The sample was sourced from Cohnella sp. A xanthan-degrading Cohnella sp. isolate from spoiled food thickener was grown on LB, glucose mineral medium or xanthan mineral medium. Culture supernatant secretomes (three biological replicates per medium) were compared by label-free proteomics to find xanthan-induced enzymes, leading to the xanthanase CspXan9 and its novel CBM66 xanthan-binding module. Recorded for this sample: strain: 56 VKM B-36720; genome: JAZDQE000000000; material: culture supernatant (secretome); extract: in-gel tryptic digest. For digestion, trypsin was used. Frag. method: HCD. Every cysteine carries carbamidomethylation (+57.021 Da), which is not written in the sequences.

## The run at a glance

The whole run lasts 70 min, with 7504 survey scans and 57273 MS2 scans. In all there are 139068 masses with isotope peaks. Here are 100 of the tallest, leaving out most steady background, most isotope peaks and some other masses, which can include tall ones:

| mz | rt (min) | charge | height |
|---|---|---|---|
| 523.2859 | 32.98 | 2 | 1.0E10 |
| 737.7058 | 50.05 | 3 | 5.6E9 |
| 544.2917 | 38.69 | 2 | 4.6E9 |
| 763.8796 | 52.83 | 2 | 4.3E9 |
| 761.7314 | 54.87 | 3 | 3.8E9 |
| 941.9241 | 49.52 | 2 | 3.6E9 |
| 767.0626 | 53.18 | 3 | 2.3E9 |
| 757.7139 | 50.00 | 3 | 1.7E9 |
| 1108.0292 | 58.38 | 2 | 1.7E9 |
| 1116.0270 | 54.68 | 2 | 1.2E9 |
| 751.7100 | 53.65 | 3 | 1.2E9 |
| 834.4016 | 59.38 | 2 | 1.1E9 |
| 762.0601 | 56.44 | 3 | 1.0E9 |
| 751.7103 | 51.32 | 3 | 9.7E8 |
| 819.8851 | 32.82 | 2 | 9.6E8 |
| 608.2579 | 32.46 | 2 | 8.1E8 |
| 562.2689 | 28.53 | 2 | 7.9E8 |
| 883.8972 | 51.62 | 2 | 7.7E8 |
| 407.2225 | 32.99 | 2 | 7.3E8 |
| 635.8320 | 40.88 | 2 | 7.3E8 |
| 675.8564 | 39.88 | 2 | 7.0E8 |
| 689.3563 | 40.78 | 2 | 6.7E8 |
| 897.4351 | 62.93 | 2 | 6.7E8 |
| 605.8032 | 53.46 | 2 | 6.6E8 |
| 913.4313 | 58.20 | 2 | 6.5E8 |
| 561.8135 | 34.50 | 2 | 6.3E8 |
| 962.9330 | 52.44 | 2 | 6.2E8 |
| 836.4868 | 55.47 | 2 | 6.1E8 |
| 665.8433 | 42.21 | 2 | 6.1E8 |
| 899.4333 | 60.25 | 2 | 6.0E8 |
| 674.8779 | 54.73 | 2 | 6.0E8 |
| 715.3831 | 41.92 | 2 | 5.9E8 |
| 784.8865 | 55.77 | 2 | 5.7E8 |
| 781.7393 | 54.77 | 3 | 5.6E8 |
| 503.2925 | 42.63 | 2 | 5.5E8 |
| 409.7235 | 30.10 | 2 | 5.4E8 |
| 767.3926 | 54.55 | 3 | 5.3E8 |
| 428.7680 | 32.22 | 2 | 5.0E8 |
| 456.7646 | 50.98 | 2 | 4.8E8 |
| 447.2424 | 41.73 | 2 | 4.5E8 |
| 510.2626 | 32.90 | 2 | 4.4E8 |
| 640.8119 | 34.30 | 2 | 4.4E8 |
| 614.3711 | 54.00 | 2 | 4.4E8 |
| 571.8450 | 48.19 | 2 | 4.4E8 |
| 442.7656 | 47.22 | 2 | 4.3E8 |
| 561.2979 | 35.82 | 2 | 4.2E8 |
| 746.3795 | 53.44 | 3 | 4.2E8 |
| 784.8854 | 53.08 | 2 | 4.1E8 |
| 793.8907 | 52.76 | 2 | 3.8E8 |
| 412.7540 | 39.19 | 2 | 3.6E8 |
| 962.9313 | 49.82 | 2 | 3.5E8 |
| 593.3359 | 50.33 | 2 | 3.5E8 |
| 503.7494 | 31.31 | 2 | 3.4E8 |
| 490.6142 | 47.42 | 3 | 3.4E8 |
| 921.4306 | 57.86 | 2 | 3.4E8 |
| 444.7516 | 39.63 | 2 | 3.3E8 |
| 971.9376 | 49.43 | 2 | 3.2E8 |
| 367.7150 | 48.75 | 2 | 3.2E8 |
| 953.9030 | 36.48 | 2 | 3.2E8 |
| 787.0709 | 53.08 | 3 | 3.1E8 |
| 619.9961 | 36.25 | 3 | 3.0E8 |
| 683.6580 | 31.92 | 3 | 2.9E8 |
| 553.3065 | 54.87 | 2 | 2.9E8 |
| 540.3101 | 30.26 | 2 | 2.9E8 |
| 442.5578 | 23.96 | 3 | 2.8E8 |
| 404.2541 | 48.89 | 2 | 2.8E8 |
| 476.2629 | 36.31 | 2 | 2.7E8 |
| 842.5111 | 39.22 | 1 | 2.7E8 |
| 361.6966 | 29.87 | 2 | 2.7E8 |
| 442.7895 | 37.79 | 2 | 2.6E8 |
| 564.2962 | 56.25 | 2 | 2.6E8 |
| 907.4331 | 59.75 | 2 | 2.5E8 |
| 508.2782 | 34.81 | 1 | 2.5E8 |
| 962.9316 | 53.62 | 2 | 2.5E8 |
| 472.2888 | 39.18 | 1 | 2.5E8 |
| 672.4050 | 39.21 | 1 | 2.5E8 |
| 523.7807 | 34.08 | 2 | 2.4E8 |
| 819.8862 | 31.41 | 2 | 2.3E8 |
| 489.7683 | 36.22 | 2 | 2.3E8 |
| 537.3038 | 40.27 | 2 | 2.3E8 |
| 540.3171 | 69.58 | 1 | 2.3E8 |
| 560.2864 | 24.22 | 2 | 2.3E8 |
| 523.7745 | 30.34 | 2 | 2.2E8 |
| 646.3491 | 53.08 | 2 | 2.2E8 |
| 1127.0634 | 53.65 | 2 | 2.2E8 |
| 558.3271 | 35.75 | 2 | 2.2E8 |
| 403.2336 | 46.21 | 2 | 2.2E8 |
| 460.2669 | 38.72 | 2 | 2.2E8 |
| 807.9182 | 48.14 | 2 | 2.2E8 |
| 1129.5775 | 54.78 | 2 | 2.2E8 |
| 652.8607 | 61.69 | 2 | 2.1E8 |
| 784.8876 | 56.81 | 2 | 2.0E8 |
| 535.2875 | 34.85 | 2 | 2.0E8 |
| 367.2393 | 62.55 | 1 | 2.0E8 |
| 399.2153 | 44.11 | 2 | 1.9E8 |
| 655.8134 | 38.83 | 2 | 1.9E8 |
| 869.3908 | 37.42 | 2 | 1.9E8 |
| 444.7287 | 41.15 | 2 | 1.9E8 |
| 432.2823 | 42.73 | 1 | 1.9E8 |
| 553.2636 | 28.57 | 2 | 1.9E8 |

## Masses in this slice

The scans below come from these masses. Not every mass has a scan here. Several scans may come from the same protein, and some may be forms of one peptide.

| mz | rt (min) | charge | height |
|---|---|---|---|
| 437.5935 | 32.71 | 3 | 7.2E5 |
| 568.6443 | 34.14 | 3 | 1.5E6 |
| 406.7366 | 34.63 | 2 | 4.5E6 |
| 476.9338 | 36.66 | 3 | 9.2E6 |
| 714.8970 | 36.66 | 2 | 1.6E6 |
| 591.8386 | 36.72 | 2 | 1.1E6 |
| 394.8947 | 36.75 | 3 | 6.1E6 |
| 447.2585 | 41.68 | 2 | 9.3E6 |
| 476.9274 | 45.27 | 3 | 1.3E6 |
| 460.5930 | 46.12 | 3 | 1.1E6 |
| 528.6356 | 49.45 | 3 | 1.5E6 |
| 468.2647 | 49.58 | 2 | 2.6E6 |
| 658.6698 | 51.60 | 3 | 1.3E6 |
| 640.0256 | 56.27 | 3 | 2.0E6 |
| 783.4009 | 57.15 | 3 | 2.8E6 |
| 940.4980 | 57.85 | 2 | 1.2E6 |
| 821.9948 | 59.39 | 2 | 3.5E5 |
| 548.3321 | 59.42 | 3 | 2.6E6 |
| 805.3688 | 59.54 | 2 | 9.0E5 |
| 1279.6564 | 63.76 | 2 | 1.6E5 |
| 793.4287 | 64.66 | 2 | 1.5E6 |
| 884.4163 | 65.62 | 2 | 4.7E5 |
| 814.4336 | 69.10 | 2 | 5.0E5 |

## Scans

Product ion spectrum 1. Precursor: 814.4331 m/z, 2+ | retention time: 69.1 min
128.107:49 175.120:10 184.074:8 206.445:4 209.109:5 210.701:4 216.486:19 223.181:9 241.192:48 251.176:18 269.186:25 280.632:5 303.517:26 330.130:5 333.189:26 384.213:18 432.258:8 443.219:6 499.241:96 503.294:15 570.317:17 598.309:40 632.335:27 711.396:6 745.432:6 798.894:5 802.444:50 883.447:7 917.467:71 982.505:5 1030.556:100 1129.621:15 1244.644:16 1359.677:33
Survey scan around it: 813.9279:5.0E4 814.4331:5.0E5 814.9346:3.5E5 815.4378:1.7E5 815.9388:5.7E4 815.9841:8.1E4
Hits: {"(+42.01)-LLDDVLDGIEAVASR": "high"}
Fragment ions:
1030.56: y10
499.24: b4
917.47: y9
802.44: y8
128.11: a1
241.19: a2
598.31: b5
1359.68: y13
632.34: y6
333.19: y3
269.19: b2
384.21: b3
251.18: b2-H2O
570.32: a5
1244.64: y12
503.29: y5
1129.62: y11
175.12: y1
432.26: y4
883.45: b8
711.40: b6
745.43: y7
330.13: DDV internal

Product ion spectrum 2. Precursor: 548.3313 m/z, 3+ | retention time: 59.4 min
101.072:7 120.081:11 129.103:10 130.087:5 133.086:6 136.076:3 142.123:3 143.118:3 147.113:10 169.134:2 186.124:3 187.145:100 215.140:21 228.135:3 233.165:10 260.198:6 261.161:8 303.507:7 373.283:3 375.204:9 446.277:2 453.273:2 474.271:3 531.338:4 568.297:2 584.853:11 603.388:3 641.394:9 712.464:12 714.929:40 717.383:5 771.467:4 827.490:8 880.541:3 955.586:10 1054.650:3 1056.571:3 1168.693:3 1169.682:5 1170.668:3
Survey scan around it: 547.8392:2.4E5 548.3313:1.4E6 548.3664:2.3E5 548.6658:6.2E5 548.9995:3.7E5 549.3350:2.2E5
Hits: {"TLFLNVKDPIELIK": "very high"}
Fragment ions:
187.15: y3(2+)
714.93: y12(2+)
215.14: b2
712.46: y6
120.08: immonium F
584.85: y10(2+)
955.59: y8
147.11: y1
233.17: LF-CO internal
129.10: y1-H2O
375.20: FLN internal
641.39: y11(2+)
827.49: y7
261.16: LF internal
260.20: y2
130.09: y1-NH3
771.47: y13(2+)
1168.69: y10
373.28: y3
1054.65: y9
228.14: LN internal
474.27: FLNV internal
453.27: PIEL internal

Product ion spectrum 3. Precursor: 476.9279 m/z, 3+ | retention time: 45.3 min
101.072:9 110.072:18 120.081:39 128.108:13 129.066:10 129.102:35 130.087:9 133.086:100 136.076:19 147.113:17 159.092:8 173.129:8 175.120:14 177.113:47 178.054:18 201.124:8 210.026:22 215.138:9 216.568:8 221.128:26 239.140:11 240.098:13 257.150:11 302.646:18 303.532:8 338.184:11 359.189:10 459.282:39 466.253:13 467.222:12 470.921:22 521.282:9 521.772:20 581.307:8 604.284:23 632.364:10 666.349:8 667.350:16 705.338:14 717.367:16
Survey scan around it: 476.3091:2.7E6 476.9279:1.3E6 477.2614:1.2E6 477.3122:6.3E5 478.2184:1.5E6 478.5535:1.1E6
Hits: no reliable match

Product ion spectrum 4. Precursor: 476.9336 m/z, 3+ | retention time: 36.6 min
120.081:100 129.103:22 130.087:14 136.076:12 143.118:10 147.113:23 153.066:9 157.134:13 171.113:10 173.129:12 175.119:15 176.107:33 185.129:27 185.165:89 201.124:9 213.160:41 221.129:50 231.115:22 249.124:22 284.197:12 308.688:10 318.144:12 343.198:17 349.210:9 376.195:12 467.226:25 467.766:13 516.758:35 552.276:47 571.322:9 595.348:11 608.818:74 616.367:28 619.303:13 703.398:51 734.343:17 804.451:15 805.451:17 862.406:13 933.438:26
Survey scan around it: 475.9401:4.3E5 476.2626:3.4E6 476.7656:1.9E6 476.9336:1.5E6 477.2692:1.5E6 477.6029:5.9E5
Hits: {"LVIAVAQDKDSNR": "very high"}
Fragment ions:
185.17: a2
608.82: y11(2+)
552.28: y10(2+)
213.16: b2
516.76: y9(2+)
933.44: y8
467.23: y8(2+)
734.34: y6
175.12: y1
862.41: y7
376.20: y3
284.20: VIA internal

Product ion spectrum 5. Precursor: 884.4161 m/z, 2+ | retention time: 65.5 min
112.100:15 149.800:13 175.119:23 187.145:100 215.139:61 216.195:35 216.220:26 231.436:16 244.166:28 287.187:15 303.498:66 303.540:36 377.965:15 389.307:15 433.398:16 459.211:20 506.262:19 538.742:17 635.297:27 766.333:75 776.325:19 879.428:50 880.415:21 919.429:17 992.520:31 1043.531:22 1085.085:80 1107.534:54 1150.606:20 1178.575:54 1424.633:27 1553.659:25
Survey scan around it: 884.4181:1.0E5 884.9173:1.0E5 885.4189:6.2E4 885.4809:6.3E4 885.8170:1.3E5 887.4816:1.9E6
Hits: {"TLEDMADLIMETTER": "very high"}
Fragment ions:
187.15: a2
766.33: y6
215.14: b2
1107.53: y9
1178.58: y10
879.43: y7
992.52: y8
1424.63: y12
635.30: y5
1553.66: y13
175.12: y1
459.21: b4
506.26: y4
776.33: b7

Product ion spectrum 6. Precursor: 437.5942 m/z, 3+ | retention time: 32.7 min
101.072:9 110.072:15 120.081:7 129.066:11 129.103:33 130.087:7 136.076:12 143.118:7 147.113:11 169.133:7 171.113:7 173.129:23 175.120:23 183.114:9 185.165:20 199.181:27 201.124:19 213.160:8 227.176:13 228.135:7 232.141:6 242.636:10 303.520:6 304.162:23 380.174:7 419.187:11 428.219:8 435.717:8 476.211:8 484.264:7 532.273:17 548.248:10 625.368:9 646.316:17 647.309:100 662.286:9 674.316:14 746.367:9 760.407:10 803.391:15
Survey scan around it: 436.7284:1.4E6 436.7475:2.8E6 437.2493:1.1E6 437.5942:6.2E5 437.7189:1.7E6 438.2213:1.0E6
Hits: not identified

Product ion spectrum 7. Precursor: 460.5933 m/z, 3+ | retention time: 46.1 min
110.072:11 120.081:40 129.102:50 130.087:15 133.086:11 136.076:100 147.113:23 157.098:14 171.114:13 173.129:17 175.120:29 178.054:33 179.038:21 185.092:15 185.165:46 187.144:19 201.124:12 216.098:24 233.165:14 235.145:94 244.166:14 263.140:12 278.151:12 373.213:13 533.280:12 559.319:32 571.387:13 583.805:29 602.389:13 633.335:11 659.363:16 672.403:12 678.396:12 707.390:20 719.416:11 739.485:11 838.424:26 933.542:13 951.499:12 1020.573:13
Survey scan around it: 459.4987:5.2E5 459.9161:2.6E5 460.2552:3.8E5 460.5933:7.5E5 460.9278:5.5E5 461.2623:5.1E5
Hits: {"IVTNICIDKFR with an M+1 precursor": "very high"}
Fragment ions:
185.17: a2
120.08: immonium F
175.12: y1
583.81: y9(2+)
838.42: y6
533.28: y8(2+)
951.50: y7
678.40: y5
633.34: y10(2+)

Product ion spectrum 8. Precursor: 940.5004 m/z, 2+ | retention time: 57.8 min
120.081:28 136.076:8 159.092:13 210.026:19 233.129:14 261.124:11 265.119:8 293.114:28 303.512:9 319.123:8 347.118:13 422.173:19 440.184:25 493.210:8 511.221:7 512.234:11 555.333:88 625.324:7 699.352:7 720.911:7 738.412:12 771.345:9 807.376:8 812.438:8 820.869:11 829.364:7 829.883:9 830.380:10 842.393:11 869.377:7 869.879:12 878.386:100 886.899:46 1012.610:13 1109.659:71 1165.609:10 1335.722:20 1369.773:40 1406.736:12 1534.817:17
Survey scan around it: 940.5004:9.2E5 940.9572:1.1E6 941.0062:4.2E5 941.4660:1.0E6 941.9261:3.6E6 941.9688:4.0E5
Hits: {"EYFAPYPPSSPSIALLK": "high"}
Fragment ions:
555.33: y11(2+)
1109.66: y11
1369.77: y13
120.08: immonium F
293.11: b2
440.18: b3
422.17: b3-H2O
233.13: PY-CO internal
1012.61: y10
261.12: PY internal
771.35: b6
493.21: b4-H2O
265.12: a2
136.08: immonium Y
511.22: b4
720.91: y14(2+)

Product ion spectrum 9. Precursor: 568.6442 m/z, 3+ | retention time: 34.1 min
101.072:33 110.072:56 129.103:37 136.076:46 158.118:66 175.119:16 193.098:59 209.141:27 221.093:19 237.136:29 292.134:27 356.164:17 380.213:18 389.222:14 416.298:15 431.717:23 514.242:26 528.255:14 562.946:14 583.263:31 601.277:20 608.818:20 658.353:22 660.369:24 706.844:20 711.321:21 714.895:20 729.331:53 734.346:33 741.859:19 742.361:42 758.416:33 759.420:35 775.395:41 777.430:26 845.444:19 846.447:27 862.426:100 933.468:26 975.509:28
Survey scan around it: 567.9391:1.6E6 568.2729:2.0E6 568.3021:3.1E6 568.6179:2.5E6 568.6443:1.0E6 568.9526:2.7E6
Compared with scan 4, the neutral mass is about 275.13 Da heavier. Shared peaks include that scan's y1, y6 and y11(2+).
Hits: {"M(+15.99)KLVIAVAQDKDSNR": "high"}
Fragment ions:
101.07: immonium Q
734.35: y6
658.35: y12(2+)
608.82: y11(2+)
714.90: y13(2+)
175.12: y1
389.22: b3
Probably mixed in: HVNYSQLSDDEIRK [z=3] - b2 237.14, y3 416.30, b4 514.24, b5 601.28, y5 660.37, b6 729.33, y6 775.40, y7 862.43, y8 975.51

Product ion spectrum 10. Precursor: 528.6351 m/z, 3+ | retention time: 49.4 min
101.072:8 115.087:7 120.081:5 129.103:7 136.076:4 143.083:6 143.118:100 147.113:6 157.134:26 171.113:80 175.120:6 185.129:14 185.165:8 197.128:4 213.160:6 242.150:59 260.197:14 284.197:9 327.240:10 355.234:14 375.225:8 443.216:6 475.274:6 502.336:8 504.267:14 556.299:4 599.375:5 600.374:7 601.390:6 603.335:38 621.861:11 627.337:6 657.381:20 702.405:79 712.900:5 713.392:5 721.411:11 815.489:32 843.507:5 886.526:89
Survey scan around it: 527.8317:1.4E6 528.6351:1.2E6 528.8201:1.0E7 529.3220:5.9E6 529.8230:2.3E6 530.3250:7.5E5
Hits: {"AAQAGDREALVTLLR": "high"}
Fragment ions:
657.38: y12(2+)
621.86: y11(2+)
721.41: y13(2+)
101.07: immonium Q
502.34: y4
115.09: a2
143.08: b2
175.12: y1
712.90: y13-NH3(2+)

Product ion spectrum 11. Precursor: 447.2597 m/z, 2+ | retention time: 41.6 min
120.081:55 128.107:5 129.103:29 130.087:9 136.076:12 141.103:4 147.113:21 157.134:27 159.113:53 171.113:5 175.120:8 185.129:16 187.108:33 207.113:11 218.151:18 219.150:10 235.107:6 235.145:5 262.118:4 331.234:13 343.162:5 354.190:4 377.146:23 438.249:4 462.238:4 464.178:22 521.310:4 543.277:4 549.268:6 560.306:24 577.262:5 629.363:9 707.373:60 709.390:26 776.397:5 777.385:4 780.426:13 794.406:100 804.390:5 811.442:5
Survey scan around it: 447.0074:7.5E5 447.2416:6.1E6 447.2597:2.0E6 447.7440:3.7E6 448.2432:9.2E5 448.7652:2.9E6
Hits: {"LASTGGFLK": "moderate"}
Fragment ions:
120.08: immonium F
129.10: y1-H2O
157.13: a2
709.39: y7
147.11: y1
185.13: b2
780.43: y8
130.09: y1-NH3
521.31: y5
262.12: GGF internal

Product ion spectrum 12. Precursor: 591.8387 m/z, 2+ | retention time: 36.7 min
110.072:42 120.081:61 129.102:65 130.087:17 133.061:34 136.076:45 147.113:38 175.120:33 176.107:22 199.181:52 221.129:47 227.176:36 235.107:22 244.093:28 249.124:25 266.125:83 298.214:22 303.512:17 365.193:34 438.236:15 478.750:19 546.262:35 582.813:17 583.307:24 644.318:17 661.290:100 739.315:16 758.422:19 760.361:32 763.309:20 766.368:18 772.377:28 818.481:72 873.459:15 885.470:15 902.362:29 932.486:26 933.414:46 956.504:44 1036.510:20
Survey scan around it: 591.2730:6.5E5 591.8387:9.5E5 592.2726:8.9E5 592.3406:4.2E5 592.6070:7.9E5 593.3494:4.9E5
Hits: {"LLAIQTHCVK": "very high"}
Fragment ions:
129.10: y1-H2O
199.18: a2
956.50: y8
110.07: immonium H
147.11: y1
227.18: b2
772.38: y6
298.21: b3
478.75: y8(2+)
130.09: y1-NH3
644.32: y5
885.47: y7

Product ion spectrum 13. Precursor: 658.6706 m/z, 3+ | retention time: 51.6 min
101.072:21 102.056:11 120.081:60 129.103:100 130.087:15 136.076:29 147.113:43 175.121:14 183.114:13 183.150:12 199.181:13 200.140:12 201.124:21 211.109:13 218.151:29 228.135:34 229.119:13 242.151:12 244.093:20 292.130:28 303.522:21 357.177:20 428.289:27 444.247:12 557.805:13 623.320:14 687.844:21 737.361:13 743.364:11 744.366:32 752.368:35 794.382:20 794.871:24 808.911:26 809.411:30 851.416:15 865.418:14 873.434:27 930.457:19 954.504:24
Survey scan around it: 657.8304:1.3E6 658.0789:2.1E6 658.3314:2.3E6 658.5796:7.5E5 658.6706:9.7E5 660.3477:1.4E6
Hits: {"LNELENEGDDLLRESVK with an M+1 precursor": "high"}
Fragment ions:
129.10: y1-H2O
147.11: y1
752.37: y13(2+)
228.14: b2
809.41: y14(2+) iso1
873.43: y15(2+)
808.91: y14(2+)
687.84: y12(2+)
357.18: b3
930.46: y16(2+)
130.09: y1-NH3
211.11: b2-NH3
444.25: y4-H2O
200.14: a2
102.06: immonium E
743.36: y13-H2O(2+)

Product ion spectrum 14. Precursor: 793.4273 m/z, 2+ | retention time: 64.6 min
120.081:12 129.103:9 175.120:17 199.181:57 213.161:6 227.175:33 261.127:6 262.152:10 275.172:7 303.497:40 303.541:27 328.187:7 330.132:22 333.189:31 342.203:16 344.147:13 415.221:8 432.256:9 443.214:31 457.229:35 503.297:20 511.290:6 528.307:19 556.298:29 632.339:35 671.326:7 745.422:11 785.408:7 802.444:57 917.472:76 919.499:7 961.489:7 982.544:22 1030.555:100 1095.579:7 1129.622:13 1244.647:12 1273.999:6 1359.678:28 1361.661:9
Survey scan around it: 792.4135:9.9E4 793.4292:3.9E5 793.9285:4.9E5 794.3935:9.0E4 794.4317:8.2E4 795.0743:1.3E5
Against scan 1, the neutral mass is about 42.01 Da lighter. The peaks in common include that scan's y6, y7, y8, y9, y10, y11, y12 and y13. Shifted by that mass: scan 1's b2 to 227.18, b3 to 342.20, b4 to 457.23, b5 to 556.30.
Hits: {"LLDDVLDGIEAVASR": "very high"}
Fragment ions:
1030.56: y10
917.47: y9
199.18: a2
802.44: y8
632.34: y6
457.23: b4
227.18: b2
333.19: y3
443.21: LDDV internal
556.30: b5
1359.68: y13
330.13: DDV internal
503.30: y5
528.31: a5
175.12: y1
342.20: b3
344.15: LDD internal
1129.62: y11
1244.65: y12
745.42: y7
262.15: y2
432.26: y4
785.41: y8-NH3
328.19: DVL internal
213.16: VL internal

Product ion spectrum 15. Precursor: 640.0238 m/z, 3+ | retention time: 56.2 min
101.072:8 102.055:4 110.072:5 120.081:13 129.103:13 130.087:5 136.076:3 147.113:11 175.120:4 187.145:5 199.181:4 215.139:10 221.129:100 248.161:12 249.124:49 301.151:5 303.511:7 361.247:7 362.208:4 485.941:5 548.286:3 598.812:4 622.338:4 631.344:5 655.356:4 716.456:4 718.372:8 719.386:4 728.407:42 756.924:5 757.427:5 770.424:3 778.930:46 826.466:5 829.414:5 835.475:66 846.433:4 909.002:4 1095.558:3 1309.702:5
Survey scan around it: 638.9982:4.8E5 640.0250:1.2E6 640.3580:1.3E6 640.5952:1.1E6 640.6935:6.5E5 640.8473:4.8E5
Hits: unassigned

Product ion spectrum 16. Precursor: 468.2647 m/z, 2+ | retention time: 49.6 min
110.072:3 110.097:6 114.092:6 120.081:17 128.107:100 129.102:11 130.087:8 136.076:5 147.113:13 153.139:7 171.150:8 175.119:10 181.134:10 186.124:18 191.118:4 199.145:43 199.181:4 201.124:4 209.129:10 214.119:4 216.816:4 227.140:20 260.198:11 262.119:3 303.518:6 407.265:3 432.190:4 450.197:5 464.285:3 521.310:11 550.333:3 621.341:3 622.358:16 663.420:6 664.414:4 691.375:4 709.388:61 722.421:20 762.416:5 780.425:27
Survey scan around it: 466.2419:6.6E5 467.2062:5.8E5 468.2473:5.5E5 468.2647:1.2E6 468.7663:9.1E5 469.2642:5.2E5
Hits: {"(+42.01)-LASTGGFLK": "moderate"}
Fragment ions:
128.11: a1
709.39: y7
199.15: a2
780.43: y8
227.14: b2
120.08: immonium F
622.36: y6
147.11: y1
521.31: y5
260.20: y2
129.10: y1-H2O
209.13: b2-H2O
130.09: y1-NH3
762.42: y8-H2O
691.38: y7-H2O
407.27: y3
262.12: GGF internal
464.29: y4

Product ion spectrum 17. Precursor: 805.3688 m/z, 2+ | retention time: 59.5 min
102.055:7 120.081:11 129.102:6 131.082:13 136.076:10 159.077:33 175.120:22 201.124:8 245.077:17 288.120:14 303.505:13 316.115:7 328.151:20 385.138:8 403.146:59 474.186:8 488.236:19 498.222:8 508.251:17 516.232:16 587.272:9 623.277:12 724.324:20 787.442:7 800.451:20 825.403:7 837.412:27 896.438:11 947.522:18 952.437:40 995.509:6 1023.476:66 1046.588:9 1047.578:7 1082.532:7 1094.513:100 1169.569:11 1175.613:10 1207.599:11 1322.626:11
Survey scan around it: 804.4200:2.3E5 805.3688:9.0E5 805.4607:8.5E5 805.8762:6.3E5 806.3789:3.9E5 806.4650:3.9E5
Hits: none found

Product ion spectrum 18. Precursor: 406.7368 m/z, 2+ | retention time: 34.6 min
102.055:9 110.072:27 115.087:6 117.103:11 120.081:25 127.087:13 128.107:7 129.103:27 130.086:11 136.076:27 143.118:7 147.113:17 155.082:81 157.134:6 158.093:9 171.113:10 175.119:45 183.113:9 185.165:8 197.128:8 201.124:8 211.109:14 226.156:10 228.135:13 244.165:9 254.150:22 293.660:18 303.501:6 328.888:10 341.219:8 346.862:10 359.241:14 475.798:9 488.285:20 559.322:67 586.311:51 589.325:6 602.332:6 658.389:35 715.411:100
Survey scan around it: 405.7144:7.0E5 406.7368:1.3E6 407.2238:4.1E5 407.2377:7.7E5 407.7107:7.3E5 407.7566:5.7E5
Hits: {"PGVAEALR": "very high"}
Fragment ions:
715.41: y7
155.08: b2
559.32: y5
175.12: y1
658.39: y6
254.15: b3
488.29: y4
359.24: y3
127.09: a2
228.14: GVA internal
226.16: a3
171.11: VA internal
102.06: immonium E
158.09: y1-NH3
143.12: VA-CO internal

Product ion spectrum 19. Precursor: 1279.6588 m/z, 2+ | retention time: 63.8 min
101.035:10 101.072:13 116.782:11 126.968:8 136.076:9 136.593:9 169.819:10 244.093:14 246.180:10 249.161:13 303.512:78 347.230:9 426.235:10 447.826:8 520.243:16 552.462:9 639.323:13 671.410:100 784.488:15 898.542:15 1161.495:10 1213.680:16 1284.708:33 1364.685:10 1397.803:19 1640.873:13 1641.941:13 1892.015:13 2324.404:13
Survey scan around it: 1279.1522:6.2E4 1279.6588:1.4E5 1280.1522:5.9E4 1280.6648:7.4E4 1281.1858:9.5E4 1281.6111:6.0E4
Hits: {"YLQDFSYNEIADSLNLPLNTVK with an M+1 precursor": "high"}
Fragment ions:
671.41: y6
1284.71: y12
1397.80: y13
1213.68: y11
520.24: b4
898.54: y8
784.49: y7
244.09: QD internal
1640.87: y15
101.07: immonium Q
249.16: a2
246.18: y2
426.24: PLNT internal
136.08: immonium Y
347.23: y3

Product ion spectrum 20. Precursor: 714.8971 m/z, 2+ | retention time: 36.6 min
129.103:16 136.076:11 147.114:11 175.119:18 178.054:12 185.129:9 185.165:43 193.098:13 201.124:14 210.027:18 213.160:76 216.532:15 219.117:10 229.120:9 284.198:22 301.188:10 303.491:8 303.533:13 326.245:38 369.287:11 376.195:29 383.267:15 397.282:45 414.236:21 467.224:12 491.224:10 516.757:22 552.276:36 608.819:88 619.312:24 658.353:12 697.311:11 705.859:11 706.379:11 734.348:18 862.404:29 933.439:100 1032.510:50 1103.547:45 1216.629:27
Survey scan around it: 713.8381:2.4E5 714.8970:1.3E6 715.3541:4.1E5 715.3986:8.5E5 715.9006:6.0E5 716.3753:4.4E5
The same neutral mass as scan 4, in a different charge state and at about the same time. The peaks in common include that scan's y3, y6, y7, y8, y8(2+), y9(2+), y10(2+) and y11(2+).
Hits: {"LVIAVAQDKDSNR": "very high"}
Fragment ions:
933.44: y8
608.82: y11(2+)
213.16: b2
1032.51: y9
1103.55: y10
397.28: b4
185.17: a2
326.25: b3
552.28: y10(2+)
376.20: y3
862.40: y7
1216.63: y11
619.31: y5
284.20: VIA internal
516.76: y9(2+)
734.35: y6
175.12: y1
383.27: VIAV internal
658.35: y12(2+)
467.22: y8(2+)
706.38: p-NH3(2+)
369.29: a4
491.22: y4
185.13: IA internal

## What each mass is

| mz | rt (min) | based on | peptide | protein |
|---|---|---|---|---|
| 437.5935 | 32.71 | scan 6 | not assigned | - |
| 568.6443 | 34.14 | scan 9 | M(+15.99)KLVIAVAQDKDSNR | Cyclic-di-AMP receptor (A0ABT6TSG9) |
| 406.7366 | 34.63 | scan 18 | PGVAEALR | BrxA/BrxB family bacilliredoxin (A0ABT6TNH5) |
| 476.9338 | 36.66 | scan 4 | LVIAVAQDKDSNR | Cyclic-di-AMP receptor (A0ABT6TSG9) |
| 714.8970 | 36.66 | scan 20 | LVIAVAQDKDSNR | Cyclic-di-AMP receptor (A0ABT6TSG9) |
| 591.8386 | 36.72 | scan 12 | LLAIQTHCVK | DUF47 family protein (A0ABT6TQB3) |
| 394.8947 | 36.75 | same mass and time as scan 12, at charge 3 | LLAIQTHCVK | DUF47 family protein (A0ABT6TQB3) |
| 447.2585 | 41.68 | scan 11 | LASTGGFLK (uncertain) | Cyclic-di-AMP receptor (A0ABT6TSG9), if the peptide is right |
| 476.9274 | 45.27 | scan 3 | not assigned | - |
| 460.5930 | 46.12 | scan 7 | IVTNICIDKFR with an M+1 precursor | Sigma-70 family RNA polymerase sigma factor (A0ABT6TIN0) |
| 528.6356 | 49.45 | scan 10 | AAQAGDREALVTLLR | a variant or close relative of Sigma-70 family RNA polymerase sigma factor (A0ABT6TIN0) |
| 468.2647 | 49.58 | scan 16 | (+42.01)-LASTGGFLK (uncertain) | Cyclic-di-AMP receptor (A0ABT6TSG9), if the peptide is right |
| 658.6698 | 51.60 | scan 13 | LNELENEGDDLLRESVK with an M+1 precursor | DUF47 family protein (A0ABT6TQB3) |
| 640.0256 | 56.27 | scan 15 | not assigned | - |
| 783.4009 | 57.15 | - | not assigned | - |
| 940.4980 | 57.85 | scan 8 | EYFAPYPPSSPSIALLK | BrxA/BrxB family bacilliredoxin (A0ABT6TNH5) |
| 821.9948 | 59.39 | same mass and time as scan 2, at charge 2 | TLFLNVKDPIELIK | DUF47 family protein (A0ABT6TQB3) |
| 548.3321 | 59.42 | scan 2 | TLFLNVKDPIELIK | DUF47 family protein (A0ABT6TQB3) |
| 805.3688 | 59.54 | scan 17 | not assigned | - |
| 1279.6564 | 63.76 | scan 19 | YLQDFSYNEIADSLNLPLNTVK with an M+1 precursor | Sigma-70 family RNA polymerase sigma factor (A0ABT6TIN0) |
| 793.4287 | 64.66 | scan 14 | LLDDVLDGIEAVASR | DUF47 family protein (A0ABT6TQB3) |
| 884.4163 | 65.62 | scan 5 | TLEDMADLIMETTER | DUF47 family protein (A0ABT6TQB3) |
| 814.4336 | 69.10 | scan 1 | (+42.01)-LLDDVLDGIEAVASR | DUF47 family protein (A0ABT6TQB3) |

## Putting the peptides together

- Scans 1, 2, 5, 12, 13 and 14: 5 peptides of DUF47 family protein (KB449_24400, A0ABT6TQB3, Cohnella hashimotonis). These scans cover residues 11-25, 81-95 and 134-174 of its 204 residues.
- Scans 4, 9 and 20: 2 peptides of Cyclic-di-AMP receptor (KB449_31200, A0ABT6TSG9, Cohnella hashimotonis). These scans cover residues 1-15 of its 109 residues. Scans 11 and 16 may belong here too.
- Scans 7, 10 and 19: 3 peptides of Sigma-70 family RNA polymerase sigma factor (KB449_17110, A0ABT6TIN0, Cohnella hashimotonis) or of its close relatives.
- Scans 8 and 18: 2 peptides of BrxA/BrxB family bacilliredoxin (KB449_25360, A0ABT6TNH5, Cohnella hashimotonis). These scans cover residues 62-69 and 94-110 of its 144 residues.